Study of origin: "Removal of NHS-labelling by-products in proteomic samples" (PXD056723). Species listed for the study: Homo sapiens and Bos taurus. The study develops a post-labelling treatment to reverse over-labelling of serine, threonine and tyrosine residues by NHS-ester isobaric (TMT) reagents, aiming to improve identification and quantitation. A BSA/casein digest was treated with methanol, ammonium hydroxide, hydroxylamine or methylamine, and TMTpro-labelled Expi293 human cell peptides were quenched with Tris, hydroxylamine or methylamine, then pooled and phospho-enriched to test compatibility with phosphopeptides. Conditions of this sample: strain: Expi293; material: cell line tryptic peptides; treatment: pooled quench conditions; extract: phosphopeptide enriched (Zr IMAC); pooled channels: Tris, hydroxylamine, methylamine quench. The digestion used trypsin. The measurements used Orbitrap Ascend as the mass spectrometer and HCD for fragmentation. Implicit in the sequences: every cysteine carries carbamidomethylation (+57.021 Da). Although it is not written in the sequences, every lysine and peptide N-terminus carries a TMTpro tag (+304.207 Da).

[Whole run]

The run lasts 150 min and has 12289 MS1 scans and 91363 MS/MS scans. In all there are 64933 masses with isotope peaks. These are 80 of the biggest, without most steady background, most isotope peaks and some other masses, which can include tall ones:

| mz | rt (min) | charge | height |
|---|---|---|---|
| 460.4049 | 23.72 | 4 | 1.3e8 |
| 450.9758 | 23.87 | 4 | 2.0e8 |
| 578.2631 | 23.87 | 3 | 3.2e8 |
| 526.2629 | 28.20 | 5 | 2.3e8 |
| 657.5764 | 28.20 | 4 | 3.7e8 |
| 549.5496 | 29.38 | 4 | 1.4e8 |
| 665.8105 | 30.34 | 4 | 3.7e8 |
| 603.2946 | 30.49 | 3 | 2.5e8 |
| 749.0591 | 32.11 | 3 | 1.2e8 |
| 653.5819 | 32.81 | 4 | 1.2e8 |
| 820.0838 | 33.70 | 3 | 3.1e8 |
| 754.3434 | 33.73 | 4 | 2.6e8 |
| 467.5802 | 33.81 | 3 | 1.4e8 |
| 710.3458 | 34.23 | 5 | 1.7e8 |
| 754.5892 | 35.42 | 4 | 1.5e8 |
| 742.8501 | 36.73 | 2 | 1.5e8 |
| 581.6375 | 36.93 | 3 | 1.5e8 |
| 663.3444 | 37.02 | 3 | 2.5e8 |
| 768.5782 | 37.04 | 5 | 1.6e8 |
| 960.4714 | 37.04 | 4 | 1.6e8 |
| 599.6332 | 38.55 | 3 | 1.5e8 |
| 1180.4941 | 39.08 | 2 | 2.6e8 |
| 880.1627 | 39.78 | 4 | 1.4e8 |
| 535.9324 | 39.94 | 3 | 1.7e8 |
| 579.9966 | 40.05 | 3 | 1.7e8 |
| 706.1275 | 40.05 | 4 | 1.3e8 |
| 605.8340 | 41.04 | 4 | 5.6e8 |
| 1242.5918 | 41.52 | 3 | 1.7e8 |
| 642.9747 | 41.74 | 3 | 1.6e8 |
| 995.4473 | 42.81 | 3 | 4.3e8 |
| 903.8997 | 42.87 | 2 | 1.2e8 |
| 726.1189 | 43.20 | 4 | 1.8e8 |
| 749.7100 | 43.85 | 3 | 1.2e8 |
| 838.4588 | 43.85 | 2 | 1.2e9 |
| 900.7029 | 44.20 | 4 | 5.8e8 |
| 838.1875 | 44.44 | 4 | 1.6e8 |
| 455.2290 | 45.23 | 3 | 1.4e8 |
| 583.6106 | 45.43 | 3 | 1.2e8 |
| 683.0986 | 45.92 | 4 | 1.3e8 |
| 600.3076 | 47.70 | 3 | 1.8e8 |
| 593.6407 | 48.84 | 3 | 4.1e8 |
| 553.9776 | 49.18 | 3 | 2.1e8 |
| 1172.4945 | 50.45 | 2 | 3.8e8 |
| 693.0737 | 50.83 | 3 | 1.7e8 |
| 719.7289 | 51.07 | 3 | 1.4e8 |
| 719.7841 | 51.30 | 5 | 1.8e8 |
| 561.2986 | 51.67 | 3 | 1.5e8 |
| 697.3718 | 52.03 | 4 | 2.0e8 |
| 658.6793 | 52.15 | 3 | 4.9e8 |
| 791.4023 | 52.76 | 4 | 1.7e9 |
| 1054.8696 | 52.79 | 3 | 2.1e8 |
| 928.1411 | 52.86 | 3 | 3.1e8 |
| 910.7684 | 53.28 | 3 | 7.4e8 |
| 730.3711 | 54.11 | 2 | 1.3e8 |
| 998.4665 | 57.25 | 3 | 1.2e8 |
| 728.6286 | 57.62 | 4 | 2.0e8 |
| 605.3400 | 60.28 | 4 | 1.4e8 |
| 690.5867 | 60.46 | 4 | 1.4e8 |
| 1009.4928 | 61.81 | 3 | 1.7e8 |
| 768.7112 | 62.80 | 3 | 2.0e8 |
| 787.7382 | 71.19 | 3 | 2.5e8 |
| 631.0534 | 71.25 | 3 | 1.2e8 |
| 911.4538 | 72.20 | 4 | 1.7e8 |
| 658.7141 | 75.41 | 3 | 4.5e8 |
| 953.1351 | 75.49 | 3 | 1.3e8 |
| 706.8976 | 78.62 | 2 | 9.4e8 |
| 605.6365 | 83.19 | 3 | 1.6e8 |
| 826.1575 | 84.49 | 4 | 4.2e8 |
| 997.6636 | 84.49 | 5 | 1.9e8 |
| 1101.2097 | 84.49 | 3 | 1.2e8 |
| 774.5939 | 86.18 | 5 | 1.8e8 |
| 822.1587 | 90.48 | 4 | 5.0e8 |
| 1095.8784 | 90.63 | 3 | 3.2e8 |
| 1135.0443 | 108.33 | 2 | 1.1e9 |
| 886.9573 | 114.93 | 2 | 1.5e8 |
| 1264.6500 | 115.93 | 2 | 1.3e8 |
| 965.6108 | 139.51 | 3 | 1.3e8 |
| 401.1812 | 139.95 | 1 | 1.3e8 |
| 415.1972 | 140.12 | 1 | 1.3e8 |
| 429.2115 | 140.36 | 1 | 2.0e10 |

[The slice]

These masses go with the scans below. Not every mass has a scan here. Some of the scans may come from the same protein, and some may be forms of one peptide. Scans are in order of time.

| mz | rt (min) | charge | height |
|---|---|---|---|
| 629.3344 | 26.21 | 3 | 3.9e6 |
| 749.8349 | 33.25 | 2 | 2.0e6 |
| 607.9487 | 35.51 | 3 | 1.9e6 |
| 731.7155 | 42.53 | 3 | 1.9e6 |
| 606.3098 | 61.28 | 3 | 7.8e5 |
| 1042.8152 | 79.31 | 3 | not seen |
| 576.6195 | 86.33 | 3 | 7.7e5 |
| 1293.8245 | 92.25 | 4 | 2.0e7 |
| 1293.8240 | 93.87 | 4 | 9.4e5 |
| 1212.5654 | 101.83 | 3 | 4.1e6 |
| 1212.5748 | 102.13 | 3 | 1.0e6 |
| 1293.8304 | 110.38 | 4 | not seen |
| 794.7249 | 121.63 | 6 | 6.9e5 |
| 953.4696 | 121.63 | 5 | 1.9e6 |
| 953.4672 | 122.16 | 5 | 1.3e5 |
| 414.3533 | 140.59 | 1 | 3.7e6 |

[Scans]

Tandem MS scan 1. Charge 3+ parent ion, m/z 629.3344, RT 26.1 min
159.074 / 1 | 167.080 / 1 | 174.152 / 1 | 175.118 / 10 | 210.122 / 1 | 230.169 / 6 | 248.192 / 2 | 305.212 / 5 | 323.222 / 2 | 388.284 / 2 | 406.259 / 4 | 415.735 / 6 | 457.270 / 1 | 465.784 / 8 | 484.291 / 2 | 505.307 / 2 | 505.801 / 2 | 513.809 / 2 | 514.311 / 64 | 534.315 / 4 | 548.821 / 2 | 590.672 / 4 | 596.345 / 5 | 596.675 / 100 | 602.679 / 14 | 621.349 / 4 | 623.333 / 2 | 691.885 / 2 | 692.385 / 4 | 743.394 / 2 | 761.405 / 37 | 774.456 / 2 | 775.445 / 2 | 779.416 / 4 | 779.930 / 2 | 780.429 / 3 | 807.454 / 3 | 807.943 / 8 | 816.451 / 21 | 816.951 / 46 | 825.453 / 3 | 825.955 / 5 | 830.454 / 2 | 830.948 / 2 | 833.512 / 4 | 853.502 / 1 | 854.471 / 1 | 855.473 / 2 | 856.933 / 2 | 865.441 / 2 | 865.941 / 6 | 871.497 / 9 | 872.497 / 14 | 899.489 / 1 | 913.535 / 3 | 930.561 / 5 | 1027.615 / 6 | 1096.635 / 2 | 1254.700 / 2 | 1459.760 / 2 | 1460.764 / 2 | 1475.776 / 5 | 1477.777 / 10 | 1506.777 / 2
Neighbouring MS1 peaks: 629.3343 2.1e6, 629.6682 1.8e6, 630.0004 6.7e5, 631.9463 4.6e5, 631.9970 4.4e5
Top candidate: TQSAS(ph)PPPKER
Chance of being right: 99%
Competing matches: none
From: LINE-1 retrotransposable element ORF1 protein (L1RE1, Q9UN81)
Fragment matches:
159.074 internal-SA
175.118 y1
305.212 intact tag
406.259 b1
457.270 y5-17^2
465.784 y5^2
505.307 y6-18^2
505.801 y6-17^2
514.311 y6^2
534.315 b2
548.821 y7-98^2
596.675 precursor-98^3
621.349 b3
623.333 precursor-18^3
691.885 y10-98^2
692.385 b4
761.405 b5-98
807.454 b10-98^2
833.512 y4
853.502 internal-PPPKE
913.535 y5-17
930.561 y5
1027.615 y6
1096.635 y7-98
1254.700 y9-98

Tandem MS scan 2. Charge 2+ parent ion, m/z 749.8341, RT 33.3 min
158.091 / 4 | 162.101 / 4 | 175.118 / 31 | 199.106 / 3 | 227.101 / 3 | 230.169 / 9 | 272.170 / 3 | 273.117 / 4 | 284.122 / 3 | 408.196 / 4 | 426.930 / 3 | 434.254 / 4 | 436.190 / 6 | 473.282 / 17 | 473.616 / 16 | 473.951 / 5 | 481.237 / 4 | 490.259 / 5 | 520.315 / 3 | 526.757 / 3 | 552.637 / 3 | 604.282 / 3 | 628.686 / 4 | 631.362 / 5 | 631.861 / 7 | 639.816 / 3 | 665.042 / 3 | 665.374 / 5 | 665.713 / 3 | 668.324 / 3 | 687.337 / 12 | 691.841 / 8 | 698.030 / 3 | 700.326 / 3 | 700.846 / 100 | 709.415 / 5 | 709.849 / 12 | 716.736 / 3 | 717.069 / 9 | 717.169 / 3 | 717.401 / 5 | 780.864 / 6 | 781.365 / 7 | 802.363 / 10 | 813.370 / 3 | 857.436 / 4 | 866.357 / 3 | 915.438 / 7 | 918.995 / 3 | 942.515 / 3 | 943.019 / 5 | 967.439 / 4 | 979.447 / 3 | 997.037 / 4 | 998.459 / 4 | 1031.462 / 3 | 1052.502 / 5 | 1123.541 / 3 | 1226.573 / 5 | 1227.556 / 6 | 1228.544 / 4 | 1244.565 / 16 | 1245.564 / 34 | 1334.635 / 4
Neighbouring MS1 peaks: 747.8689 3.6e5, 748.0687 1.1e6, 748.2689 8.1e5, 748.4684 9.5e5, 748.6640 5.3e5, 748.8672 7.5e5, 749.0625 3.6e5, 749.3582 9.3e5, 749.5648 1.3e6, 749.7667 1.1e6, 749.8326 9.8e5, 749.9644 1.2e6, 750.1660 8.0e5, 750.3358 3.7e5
Top candidate: EYGS(ph)TSSIDR
Chance of being right: 45%
Competing matches: EYGSTS(ph)SIDR 30%; EYGST(ph)SSIDR 15%
From: Signal-induced proliferation-associated 1-like protein 2 (SIPA1L2, Q9P2F8)
Fragment matches, assuming the first:
158.091 y1-17
175.118 y1
273.117 y2-17
434.254 b1
490.259 y4
700.846 precursor-98^2
967.439 y9-98
998.459 b7-98
1226.573 b9-98

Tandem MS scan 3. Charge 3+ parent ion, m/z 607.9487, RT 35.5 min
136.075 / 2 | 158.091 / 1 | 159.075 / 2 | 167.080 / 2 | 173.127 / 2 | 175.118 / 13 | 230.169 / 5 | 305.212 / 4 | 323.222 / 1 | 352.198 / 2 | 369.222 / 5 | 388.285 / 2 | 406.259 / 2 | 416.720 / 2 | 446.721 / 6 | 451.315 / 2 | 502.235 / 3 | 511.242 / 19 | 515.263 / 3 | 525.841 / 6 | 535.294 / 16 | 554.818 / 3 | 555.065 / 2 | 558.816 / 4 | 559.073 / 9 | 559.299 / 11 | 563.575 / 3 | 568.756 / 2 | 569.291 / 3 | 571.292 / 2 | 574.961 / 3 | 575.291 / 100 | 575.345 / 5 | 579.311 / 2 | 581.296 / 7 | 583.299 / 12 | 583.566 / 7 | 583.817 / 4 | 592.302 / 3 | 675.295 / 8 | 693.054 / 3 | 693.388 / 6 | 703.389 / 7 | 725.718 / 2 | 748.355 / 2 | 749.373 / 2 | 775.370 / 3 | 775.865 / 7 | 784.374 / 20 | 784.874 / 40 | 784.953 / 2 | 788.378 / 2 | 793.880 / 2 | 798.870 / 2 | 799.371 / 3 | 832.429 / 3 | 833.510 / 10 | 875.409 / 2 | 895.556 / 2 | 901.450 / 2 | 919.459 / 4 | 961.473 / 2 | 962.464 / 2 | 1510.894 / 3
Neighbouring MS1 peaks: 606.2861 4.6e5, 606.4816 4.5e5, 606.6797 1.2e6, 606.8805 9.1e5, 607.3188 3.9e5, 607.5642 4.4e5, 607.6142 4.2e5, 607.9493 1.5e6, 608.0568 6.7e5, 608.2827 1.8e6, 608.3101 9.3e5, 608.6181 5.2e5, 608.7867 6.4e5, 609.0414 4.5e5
Top candidate: TLS(ph)DESICSNRR
Chance of being right: 95%
Competing matches: none
From: Signal-induced proliferation-associated 1-like protein 2 (SIPA1L2, Q9P2F8)
Fragment matches:
158.091 y1-17
175.118 y1
305.212 intact tag
406.259 b1
446.721 y7^2
502.235 y8-18^2
511.242 y8^2
515.263 y4-17
568.756 y9^2
575.291 precursor-98^3
675.295 y5-17
703.389 b4-98
788.378 y6-17
832.429 b5-98
875.409 y7-17
919.459 b6-98

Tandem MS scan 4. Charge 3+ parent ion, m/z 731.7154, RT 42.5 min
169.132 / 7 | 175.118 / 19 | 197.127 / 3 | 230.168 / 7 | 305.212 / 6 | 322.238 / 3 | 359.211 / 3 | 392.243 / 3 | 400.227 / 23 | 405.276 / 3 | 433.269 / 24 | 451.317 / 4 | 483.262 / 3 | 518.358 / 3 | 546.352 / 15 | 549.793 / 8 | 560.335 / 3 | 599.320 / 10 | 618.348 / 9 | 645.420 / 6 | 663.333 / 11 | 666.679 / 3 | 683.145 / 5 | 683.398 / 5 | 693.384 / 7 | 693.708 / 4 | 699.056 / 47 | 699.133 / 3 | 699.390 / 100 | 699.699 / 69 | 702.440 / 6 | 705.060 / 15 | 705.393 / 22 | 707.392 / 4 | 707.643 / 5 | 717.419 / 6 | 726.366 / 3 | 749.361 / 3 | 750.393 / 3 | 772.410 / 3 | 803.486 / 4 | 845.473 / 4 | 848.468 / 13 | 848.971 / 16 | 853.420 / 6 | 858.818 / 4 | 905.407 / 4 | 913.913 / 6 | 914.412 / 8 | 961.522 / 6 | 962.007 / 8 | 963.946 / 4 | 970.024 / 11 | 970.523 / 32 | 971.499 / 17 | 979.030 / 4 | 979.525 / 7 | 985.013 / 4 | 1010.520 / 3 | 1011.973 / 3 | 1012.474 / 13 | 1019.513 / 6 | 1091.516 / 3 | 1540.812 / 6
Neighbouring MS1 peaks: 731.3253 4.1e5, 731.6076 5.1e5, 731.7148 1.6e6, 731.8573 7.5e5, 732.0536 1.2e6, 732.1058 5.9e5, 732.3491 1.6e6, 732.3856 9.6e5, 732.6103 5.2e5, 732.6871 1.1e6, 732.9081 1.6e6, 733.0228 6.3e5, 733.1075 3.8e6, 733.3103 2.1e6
Top candidate: QANVQIQEIQRT(ph)PQR
Chance of being right: 99%
Competing matches: none
From: LINE-1 retrotransposable element ORF1 protein (L1RE1, Q9UN81)
Fragment matches:
175.118 y1
305.212 intact tag
400.227 y3
405.276 a1
433.269 b1
483.262 y4-98
618.348 b3
699.056 precursor-98^3
699.390 precursor-98^3+i
717.419 b4
845.473 b5
848.468 b12-98^2
848.971 b12-98^2+i

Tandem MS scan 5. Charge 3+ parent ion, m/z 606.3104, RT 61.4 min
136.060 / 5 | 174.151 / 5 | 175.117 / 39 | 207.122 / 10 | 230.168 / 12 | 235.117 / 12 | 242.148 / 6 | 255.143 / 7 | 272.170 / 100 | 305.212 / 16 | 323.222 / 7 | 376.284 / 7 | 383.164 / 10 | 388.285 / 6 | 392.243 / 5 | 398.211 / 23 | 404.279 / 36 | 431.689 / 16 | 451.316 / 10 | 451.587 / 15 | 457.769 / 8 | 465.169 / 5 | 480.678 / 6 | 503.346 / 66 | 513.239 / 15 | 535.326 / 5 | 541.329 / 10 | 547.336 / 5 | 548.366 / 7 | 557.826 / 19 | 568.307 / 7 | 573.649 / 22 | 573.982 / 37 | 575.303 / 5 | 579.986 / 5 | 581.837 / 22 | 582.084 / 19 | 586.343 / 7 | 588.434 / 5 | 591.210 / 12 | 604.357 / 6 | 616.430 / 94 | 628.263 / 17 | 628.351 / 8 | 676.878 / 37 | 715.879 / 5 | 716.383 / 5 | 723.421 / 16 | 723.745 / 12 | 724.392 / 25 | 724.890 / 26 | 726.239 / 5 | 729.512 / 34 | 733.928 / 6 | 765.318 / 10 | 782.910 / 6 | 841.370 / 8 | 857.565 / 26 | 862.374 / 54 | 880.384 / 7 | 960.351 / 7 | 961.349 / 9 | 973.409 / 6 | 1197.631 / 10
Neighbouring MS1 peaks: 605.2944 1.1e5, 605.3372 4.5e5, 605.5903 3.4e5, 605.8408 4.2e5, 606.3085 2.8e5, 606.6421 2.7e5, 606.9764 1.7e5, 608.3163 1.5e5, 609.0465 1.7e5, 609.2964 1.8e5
Top candidate: VVIIQPHDDGS(ph)PR
Chance of being right: 99%
Competing matches: none
From: Signal-induced proliferation-associated 1-like protein 2 (SIPA1L2, Q9P2F8)
Fragment matches:
175.117 y1
207.122 internal-PH-28
235.117 internal-PH
242.148 internal-IQ
255.143 y2-17
272.170 y2
305.212 intact tag
376.284 a1
383.164 y7-98^2
398.211 y4-98
404.279 b1
431.689 y8-98^2
465.169 internal-PHDD
480.678 y8^2
503.346 b2
513.239 y5-98
573.649 precursor-98^3
573.982 precursor-98^3+i
588.434 a3
616.430 b3
628.263 y6-98
724.392 b11-98^2
724.890 b11-98^2+i
726.239 y6
729.512 b4
765.318 y7-98
857.565 b5
862.374 y8-98
960.351 y8

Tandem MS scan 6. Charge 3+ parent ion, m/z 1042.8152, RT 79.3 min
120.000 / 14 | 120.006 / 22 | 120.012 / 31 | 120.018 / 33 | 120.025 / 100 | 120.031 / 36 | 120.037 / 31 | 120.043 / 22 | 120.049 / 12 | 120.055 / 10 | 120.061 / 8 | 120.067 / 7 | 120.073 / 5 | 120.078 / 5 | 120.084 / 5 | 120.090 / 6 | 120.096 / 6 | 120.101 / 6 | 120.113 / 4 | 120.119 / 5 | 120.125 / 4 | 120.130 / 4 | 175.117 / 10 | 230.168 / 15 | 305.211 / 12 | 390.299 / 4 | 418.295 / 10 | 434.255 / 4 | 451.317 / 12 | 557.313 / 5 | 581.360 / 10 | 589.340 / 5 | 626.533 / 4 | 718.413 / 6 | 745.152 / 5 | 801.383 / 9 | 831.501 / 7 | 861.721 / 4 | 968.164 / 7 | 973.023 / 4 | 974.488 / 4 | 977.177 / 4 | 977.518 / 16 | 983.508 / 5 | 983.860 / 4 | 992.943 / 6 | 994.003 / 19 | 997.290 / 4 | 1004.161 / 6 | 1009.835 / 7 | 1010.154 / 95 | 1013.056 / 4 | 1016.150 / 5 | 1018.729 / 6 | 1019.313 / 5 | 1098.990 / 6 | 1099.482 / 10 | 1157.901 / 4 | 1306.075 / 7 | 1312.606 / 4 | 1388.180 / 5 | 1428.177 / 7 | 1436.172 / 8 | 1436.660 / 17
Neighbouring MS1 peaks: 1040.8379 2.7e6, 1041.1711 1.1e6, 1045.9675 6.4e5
Top candidate: IYHLPDAESDEDEDFKEQT(ph)R via the M+1 peak
Chance of being right: 60%
Competing matches: IYHLPDAES(ph)DEDEDFKEQTR via the M+1 peak 15%
From: Septin-2 (SEPTIN2, Q15019), if the peptide is right
Fragment matches, assuming the first:
120.078 immonium F
175.117 y1
305.211 intact tag
390.299 a1
418.295 b1
581.360 b2
718.413 b3
831.501 b4
992.943 y14-98^2
1098.990 y16-98^2
1436.660 y8

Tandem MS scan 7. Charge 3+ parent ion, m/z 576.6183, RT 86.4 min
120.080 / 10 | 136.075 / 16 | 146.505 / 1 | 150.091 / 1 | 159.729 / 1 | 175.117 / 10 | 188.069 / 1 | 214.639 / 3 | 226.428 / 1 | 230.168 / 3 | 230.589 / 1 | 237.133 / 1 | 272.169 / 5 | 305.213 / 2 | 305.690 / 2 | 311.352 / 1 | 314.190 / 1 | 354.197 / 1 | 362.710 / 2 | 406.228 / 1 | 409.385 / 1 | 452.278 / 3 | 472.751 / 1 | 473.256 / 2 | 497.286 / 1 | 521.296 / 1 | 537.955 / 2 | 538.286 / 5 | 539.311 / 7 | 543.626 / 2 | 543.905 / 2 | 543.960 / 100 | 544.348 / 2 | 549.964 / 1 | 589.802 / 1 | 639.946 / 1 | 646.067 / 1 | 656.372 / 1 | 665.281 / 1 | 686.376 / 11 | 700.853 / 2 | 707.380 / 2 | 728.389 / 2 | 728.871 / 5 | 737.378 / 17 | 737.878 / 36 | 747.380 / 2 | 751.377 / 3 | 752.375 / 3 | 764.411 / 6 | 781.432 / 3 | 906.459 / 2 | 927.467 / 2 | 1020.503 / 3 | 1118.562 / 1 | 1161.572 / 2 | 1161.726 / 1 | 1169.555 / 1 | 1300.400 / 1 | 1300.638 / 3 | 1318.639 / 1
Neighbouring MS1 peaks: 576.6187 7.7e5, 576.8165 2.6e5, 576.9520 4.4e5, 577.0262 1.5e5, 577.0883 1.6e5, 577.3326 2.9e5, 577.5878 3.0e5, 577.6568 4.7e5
Top candidate: FSFYGNLS(ph)PRR
Chance of being right: 99%
Competing matches: none
From: Signal-induced proliferation-associated 1-like protein 2 (SIPA1L2, Q9P2F8)
Fragment matches:
120.080 immonium F
136.075 immonium Y
175.117 y1
214.639 y3^2
305.213 intact tag
305.690 y5-98^2
314.190 y2-17
362.710 y6-98^2
452.278 b1
472.751 y8-98^2
497.286 y4-98
521.296 b2-18
539.311 b2
543.960 precursor-98^3
589.802 y10-98^2
686.376 b3
728.389 b10-98^2
781.432 y7-98
906.459 b5
1020.503 b6

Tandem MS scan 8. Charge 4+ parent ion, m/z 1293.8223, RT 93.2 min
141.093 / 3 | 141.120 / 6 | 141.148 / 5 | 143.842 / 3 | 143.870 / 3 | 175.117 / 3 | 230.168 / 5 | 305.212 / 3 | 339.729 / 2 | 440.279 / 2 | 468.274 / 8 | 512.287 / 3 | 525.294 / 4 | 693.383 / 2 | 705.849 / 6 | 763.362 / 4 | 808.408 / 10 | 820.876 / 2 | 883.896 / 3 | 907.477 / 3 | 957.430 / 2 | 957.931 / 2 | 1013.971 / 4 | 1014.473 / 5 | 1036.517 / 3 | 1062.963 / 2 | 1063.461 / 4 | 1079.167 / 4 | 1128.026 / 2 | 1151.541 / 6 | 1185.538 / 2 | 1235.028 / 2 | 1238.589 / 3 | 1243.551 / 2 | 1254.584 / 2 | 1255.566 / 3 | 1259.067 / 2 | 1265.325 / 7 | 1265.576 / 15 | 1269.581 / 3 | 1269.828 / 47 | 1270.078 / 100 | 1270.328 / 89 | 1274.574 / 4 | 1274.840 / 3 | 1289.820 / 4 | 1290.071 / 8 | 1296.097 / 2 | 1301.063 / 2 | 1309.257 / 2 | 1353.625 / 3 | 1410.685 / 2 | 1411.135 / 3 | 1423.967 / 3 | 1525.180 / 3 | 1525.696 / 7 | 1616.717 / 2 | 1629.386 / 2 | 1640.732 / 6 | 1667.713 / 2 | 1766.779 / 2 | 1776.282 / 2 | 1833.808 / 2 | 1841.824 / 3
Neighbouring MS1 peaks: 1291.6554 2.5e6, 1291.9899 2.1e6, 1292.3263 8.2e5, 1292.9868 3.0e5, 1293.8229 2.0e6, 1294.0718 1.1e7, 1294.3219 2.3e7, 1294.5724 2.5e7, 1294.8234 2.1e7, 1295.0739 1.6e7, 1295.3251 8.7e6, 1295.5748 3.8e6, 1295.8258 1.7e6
Top candidate: not identified

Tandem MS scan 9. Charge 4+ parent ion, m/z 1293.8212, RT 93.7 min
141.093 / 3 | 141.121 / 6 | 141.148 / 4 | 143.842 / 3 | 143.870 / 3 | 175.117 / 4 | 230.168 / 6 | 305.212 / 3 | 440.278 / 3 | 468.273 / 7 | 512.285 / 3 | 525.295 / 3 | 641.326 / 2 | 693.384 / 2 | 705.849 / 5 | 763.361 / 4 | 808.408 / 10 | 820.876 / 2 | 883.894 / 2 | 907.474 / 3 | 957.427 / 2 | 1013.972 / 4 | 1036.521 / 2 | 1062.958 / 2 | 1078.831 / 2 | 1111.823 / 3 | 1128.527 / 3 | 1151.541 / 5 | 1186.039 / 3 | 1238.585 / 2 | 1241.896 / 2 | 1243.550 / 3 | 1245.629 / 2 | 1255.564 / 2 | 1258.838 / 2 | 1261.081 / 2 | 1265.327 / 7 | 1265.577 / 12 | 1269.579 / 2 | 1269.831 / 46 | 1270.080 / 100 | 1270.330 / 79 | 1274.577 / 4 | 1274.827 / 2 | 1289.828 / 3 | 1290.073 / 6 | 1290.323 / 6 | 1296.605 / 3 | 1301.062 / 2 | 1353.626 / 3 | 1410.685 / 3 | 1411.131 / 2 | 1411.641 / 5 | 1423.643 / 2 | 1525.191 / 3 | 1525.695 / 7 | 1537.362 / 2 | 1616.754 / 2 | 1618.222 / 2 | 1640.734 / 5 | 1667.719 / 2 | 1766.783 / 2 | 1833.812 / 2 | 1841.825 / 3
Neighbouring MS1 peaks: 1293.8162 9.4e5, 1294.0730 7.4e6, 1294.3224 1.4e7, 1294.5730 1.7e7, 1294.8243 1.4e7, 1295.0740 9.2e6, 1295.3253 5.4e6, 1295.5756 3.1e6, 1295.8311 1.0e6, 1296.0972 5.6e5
Top candidate: YGYIPPSYNLPDHPHFHWAQQYPS(ph)GRS(ph)VTEM(ox)EVMQFLNR
Chance of being right: 10%
Competing matches: YGY(ph)IPPSYNLPDHPHFHWAQQYPSGRS(ph)VTEM(ox)EVMQFLNR 5%; YGYIPPSYNLPDHPHFHWAQQY(ph)PSGRS(ph)VTEM(ox)EVMQFLNR 5%; YGYIPPS(ph)YNLPDHPHFHWAQQYPSGRS(ph)VTEM(ox)EVMQFLNR 5%
From: Telomerase protein component 1 (TEP1, Q99973), if the peptide is right
Fragment matches, assuming the first:
175.117 y1
305.212 intact tag
440.278 a1
468.273 b1
525.295 b2
808.408 y6
907.474 y7
1036.521 y8
1245.629 b8
1640.734 b24^2

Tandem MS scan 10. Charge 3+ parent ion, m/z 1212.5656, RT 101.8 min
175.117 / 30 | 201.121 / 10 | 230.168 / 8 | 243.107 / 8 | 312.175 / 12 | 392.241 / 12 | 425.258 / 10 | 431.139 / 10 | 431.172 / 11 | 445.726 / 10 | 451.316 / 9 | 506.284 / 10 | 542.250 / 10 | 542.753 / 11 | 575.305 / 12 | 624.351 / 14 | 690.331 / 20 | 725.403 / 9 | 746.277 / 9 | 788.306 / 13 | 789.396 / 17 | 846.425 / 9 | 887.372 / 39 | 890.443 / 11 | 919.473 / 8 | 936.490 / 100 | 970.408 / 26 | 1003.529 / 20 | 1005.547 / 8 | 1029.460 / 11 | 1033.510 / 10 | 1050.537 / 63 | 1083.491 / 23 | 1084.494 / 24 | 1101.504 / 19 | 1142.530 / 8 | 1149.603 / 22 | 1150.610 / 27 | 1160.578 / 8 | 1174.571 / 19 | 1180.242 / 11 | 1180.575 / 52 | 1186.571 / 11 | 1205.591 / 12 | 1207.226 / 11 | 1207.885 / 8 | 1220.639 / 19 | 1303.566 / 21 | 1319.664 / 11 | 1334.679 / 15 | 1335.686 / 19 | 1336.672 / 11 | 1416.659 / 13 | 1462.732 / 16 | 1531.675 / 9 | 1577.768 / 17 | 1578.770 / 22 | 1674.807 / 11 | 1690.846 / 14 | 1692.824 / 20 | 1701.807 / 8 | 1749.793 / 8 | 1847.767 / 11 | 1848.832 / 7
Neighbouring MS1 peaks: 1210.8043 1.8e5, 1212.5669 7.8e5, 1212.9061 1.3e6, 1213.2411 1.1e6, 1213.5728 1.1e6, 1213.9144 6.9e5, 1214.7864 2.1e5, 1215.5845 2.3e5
Top candidate: SNS(ph)DVTISDIDAEDVLDQNAVNPNTGAALHR
Chance of being right: 98%
Competing matches: none
From: Signal-induced proliferation-associated 1-like protein 2 (SIPA1L2, Q9P2F8)
Fragment matches:
175.117 y1
201.121 internal-VT
243.107 internal-QN
312.175 y2
392.241 b1
425.258 y3
431.139 internal-DAED
431.172 internal-SDID
506.284 b2
575.305 y11^2
624.351 y6
690.331 b4-98
725.403 y7
788.306 b4
887.372 b5
890.443 b6-98
919.473 y9-17
936.490 y9
970.408 b6-18
1003.529 b7-98
1033.510 y10-17
1050.537 y10
1083.491 b7-18
1084.494 b7-18+i
1101.504 b7
1149.603 y11
1150.610 y11+i
1205.591 b9-98
1220.639 y12
1303.566 b9
1334.679 y13
1335.686 y13+i
1416.659 b10
1462.732 y14
1531.675 b11
1577.768 y15
1578.770 y15+i
1690.846 y16

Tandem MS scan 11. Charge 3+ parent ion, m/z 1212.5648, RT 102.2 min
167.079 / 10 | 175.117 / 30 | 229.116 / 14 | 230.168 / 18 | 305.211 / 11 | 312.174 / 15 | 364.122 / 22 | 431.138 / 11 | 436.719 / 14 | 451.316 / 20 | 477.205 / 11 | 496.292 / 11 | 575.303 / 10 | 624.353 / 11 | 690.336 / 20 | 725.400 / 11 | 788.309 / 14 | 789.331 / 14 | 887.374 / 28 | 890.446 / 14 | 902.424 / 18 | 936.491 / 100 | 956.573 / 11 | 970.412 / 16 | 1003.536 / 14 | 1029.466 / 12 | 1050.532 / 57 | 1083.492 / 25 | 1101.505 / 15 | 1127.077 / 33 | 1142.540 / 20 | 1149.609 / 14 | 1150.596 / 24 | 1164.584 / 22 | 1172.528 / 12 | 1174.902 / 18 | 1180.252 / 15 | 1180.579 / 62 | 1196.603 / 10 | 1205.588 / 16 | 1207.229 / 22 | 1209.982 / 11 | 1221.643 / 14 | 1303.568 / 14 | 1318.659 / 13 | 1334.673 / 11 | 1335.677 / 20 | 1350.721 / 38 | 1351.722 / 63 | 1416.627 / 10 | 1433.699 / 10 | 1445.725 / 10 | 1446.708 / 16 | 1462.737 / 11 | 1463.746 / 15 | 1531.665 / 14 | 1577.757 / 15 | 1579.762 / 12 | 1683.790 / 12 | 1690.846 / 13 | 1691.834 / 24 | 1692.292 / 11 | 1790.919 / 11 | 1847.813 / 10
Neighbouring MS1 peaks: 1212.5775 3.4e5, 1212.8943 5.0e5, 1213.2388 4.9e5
Same precursor as scan 10 and at about the same time. A modification may sit on another residue here, which would move the fragments between the two sites. Recurring here: that scan's y9, y10, y11, y11^2, y13, y14, y15 and y16.
Top candidate: S(ph)NSDVTISDIDAEDVLDQNAVNPNTGAALHR
Chance of being right: 75%
Competing matches: SNS(ph)DVTISDIDAEDVLDQNAVNPNTGAALHR 25%
From: Signal-induced proliferation-associated 1-like protein 2 (SIPA1L2, Q9P2F8)
Fragment matches, assuming the first:
175.117 y1
229.116 internal-DI
305.211 intact tag
312.174 y2
431.138 internal-DAED
496.292 y4
575.303 y11^2
624.353 y6
690.336 b4-98
725.400 y7
788.309 b4
887.374 b5
890.446 b6-98
936.491 y9
970.412 b6-18
1003.536 b7-98
1050.532 y10
1083.492 b7-18
1101.505 b7
1149.609 y11
1205.588 b9-98
1303.568 b9
1318.659 b10-98
1334.673 y13
1416.627 b10
1433.699 b11-98
1445.725 y14-17
1462.737 y14
1463.746 y14+i
1531.665 b11
1577.757 y15
1690.846 y16

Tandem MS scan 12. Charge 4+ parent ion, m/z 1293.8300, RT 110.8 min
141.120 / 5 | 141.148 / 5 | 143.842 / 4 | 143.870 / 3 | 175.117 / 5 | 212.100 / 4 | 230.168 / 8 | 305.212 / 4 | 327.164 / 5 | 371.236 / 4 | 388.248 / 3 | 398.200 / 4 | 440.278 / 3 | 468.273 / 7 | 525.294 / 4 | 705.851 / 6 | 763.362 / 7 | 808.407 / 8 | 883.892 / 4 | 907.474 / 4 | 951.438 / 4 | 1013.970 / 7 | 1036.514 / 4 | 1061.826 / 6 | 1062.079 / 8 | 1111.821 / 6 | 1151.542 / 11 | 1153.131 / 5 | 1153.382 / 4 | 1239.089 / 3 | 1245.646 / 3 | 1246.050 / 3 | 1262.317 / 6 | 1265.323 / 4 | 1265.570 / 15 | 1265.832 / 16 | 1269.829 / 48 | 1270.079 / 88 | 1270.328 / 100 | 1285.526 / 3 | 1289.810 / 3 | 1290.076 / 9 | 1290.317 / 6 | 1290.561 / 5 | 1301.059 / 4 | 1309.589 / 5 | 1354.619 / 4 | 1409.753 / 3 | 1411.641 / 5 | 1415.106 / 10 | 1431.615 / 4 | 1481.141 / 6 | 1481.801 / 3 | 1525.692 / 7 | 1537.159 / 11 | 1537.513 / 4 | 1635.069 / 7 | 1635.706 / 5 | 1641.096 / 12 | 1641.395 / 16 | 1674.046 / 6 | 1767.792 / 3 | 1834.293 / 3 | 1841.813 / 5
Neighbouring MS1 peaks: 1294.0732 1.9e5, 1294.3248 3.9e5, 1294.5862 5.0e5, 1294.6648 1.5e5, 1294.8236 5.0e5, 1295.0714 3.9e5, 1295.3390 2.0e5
Top candidate: unknown

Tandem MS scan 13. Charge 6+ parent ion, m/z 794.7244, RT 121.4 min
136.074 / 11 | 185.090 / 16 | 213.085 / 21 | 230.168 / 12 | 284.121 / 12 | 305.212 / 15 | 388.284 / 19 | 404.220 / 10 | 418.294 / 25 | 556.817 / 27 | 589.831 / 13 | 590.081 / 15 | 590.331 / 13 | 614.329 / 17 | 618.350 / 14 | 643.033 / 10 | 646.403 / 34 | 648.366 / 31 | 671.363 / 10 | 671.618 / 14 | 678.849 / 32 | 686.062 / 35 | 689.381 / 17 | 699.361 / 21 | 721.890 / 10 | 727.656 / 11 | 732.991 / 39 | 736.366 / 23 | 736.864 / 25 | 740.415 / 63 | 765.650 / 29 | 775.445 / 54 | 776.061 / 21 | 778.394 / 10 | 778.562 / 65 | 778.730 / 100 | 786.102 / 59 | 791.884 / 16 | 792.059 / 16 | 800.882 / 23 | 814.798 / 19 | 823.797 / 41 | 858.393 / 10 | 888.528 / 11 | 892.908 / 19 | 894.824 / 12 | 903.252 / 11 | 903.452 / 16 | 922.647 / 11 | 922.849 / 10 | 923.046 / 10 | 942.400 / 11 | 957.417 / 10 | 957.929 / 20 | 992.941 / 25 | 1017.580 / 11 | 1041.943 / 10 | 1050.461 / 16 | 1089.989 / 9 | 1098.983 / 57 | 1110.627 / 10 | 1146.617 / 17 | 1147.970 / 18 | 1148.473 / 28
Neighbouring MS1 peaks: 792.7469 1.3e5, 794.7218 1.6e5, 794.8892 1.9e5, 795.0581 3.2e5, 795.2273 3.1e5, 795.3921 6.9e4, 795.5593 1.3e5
Top candidate: ILDEIEEHNIKIYHLPDAES(ph)DEDEDFKEQTR
Chance of being right: 99%
Competing matches: none
From: Septin-2 (SEPTIN2, Q15019)
Fragment matches:
136.074 immonium Y
185.090 internal-PD-28
213.085 internal-PD
284.121 internal-PDA
305.212 intact tag
404.220 y3
418.294 b1
556.817 y6^2
614.329 y7^2
646.403 b3
648.366 b11^3
678.849 y8^2
686.062 b12^3
699.361 b9^2
736.366 y9^2
736.864 y9^2+i
740.415 b13^3
765.650 y16^3
775.445 b4
778.394 precursor-98^6
786.102 b14^3
791.884 precursor-17^6
800.882 y10^2
823.797 b15^3
858.393 y11^2
888.528 b5
892.908 y12-98^2
992.941 y14-98^2
1017.580 b6
1041.943 y14^2
1050.461 y15-98^2
1098.983 y16-98^2
1146.617 b7
1147.970 y16^2
1148.473 y16^2+i

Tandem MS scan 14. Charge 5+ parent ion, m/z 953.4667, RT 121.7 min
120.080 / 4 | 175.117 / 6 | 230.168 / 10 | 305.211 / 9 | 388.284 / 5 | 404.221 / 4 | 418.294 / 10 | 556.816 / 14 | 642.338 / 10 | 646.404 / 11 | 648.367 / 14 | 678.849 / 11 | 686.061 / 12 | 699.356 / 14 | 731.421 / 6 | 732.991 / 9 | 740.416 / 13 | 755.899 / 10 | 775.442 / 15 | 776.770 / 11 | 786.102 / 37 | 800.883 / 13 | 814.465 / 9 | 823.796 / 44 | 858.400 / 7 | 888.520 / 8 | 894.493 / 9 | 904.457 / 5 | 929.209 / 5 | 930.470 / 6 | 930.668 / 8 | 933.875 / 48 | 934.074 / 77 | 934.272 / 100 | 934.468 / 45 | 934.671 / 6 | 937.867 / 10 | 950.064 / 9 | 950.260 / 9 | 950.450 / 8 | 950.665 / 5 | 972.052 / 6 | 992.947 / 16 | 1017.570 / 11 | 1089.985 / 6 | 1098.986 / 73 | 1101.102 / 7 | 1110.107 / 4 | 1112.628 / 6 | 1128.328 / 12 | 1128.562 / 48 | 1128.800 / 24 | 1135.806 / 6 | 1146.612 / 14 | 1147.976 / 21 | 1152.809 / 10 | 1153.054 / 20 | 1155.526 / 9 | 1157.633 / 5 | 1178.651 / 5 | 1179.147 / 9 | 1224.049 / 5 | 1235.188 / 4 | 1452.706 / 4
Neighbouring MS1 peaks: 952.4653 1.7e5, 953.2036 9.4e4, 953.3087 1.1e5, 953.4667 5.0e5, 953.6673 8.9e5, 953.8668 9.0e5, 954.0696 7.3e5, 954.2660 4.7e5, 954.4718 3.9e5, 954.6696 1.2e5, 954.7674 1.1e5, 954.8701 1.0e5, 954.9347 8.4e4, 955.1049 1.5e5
Same neutral mass as scan 13, at another charge and at about the same time. Shared peaks include that scan's b14^3, b15^3, y3, y6^2, y8^2, y10^2, y11^2 and y16^2.
Top candidate: ILDEIEEHNIKIYHLPDAES(ph)DEDEDFKEQTR
Chance of being right: 99%
Competing matches: none
From: Septin-2 (SEPTIN2, Q15019)
Fragment matches:
120.080 immonium F
175.117 y1
305.211 intact tag
404.221 y3
418.294 b1
556.816 y6^2
642.338 b8^2
646.404 b3
648.367 b11^3
678.849 y8^2
686.061 b12^3
699.356 b9^2
740.416 b13^3
755.899 b10^2
775.442 b4
786.102 b14^3
800.883 y10^2
823.796 b15^3
858.400 y11^2
888.520 b5
894.493 b17^3
933.875 precursor-98^5
934.074 precursor-98^5+i
934.272 precursor-98^5+2i
934.468 precursor-98^5+3i
950.064 precursor-17^5
950.260 precursor-17^5+i
972.052 b11^2
992.947 y14-98^2
1017.570 b6
1098.986 y16-98^2
1112.628 y6
1146.612 b7
1147.976 y16^2
1155.526 y17-98^2
1178.651 b14^2
1179.147 b14^2+i
1224.049 y18-98^2
1235.188 b15^2

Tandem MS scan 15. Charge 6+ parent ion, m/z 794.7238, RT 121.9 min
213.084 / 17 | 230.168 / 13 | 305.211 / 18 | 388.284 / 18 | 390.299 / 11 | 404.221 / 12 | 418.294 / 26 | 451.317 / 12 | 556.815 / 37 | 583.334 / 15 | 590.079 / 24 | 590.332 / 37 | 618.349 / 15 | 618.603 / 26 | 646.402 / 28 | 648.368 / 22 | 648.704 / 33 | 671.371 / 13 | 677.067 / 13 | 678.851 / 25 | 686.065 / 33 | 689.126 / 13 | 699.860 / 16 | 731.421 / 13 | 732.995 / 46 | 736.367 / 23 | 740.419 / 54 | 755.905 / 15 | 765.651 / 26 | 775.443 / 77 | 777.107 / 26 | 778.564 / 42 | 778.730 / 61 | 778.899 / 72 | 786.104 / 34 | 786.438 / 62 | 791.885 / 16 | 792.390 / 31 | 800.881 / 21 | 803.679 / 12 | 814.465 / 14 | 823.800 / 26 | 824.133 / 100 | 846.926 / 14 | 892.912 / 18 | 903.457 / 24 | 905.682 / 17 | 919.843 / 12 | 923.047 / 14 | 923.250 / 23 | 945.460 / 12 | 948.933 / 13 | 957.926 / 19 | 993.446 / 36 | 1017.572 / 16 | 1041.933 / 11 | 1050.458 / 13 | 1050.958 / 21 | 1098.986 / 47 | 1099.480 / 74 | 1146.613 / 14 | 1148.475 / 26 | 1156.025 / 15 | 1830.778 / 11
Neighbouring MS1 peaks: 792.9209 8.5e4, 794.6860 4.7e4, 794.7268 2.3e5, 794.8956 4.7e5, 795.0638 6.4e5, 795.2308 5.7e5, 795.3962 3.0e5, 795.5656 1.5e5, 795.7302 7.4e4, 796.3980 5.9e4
The same neutral mass as scan 14, in a different charge state and at about the same time. Recurring here: that scan's b12^3, b13^3, b14^3, b15^3, y3, y6^2, y8^2 and y10^2.
Top candidate: ILDEIEEHNIKIYHLPDAES(ph)DEDEDFKEQTR
Chance of being right: 98%
Competing matches: none
From: Septin-2 (SEPTIN2, Q15019)
Fragment matches:
305.211 intact tag
390.299 a1
404.221 y3
418.294 b1
556.815 y6^2
646.402 b3
648.368 b11^3
648.704 b11^3+i
678.851 y8^2
686.065 b12^3
736.367 y9^2
740.419 b13^3
755.905 b10^2
765.651 y16^3
775.443 b4
786.104 b14^3
786.438 b14^3+i
791.885 precursor-17^6
800.881 y10^2
823.800 b15^3
892.912 y12-98^2
1017.572 b6
1041.933 y14^2
1050.458 y15-98^2
1050.958 y15-98^2+i
1098.986 y16-98^2
1099.480 y16-98^2+i
1146.613 b7

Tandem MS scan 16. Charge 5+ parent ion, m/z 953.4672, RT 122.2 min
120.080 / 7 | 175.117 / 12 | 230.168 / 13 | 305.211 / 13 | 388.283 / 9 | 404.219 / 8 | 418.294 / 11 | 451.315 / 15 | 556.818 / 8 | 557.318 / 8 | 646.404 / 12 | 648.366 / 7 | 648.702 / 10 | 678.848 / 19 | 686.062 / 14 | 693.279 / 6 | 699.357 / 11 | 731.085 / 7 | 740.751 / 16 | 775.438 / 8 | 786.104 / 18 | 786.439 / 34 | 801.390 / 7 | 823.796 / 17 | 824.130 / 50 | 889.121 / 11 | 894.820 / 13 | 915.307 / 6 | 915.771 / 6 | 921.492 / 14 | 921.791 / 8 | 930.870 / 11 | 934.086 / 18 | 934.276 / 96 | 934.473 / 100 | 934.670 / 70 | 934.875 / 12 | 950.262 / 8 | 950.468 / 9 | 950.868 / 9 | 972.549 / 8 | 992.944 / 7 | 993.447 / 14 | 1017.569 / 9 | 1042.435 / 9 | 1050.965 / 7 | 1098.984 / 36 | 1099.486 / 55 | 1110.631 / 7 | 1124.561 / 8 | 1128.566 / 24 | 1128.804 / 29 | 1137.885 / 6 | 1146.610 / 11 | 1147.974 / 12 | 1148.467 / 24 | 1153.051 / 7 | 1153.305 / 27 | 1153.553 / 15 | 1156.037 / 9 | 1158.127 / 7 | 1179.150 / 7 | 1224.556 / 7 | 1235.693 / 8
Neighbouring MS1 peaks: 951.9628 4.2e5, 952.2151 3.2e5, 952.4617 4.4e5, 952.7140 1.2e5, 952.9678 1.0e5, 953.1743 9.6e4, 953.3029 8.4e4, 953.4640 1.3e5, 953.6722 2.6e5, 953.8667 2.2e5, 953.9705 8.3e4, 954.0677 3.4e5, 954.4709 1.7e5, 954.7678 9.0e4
Same neutral mass as scan 15, in a different charge state and at about the same time. The peaks in common include scan 15's b7, b11^3, b12^3, b14^3, b15^3, y3, y6^2 and y8^2.
Top candidate: ILDEIEEHNIKIYHLPDAES(ph)DEDEDFKEQTR
Chance of being right: 98%
Competing matches: none
From: Septin-2 (SEPTIN2, Q15019)
Fragment matches:
120.080 immonium F
175.117 y1
305.211 intact tag
404.219 y3
418.294 b1
556.818 y6^2
557.318 y6^2+i
646.404 b3
648.366 b11^3
648.702 b11^3+i
678.848 y8^2
686.062 b12^3
699.357 b9^2
775.438 b4
786.104 b14^3
786.439 b14^3+i
823.796 b15^3
992.944 y14-98^2
993.447 y14-98^2+i
1017.569 b6
1098.984 y16-98^2
1099.486 y16-98^2+i
1146.610 b7
1147.974 y16^2
1148.467 y16^2+i

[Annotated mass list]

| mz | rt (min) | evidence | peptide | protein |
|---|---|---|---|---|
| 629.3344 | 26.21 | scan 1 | TQSAS(ph)PPPKER | L1RE1 |
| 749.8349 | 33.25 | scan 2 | EYGS(ph)TSSIDR (site uncertain) | SIPA1L2 |
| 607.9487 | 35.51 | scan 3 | TLS(ph)DESICSNRR | SIPA1L2 |
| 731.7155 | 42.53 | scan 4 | QANVQIQEIQRT(ph)PQR | L1RE1 |
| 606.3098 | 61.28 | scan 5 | VVIIQPHDDGS(ph)PR | SIPA1L2 |
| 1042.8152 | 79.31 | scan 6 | IYHLPDAESDEDEDFKEQT(ph)R via the M+1 peak (uncertain) | SEPTIN2, if the peptide is right |
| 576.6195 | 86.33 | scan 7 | FSFYGNLS(ph)PRR | SIPA1L2 |
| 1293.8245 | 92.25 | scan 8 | unknown | - |
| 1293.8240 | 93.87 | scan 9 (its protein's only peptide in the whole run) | YGYIPPSYNLPDHPHFHWAQQYPS(ph)GRS(ph)VTEM(ox)EVMQFLNR (only a guess) | TEP1, if the peptide is right (rests on one peptide) |
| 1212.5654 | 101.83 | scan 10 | SNS(ph)DVTISDIDAEDVLDQNAVNPNTGAALHR | SIPA1L2 |
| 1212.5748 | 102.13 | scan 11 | S(ph)NSDVTISDIDAEDVLDQNAVNPNTGAALHR (site uncertain) | SIPA1L2 |
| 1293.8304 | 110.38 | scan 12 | unknown | - |
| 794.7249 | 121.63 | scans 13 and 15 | ILDEIEEHNIKIYHLPDAES(ph)DEDEDFKEQTR | SEPTIN2 |
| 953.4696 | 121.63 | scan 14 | ILDEIEEHNIKIYHLPDAES(ph)DEDEDFKEQTR | SEPTIN2 |
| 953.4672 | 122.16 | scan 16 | ILDEIEEHNIKIYHLPDAES(ph)DEDEDFKEQTR | SEPTIN2 |
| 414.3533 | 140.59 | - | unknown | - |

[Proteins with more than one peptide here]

- Scans 1 and 4: 2 peptides of LINE-1 retrotransposable element ORF1 protein (L1RE1, Q9UN81). These scans cover residues 14-24 and 192-206 of its 338 residues.
- Scans 2, 3, 5, 7, 10 and 11: 5 peptides of Signal-induced proliferation-associated 1-like protein 2 (SIPA1L2, Q9P2F8). These scans cover residues 160-200, 1019-1031, 1471-1481 and 1486-1497 of its 1722 residues.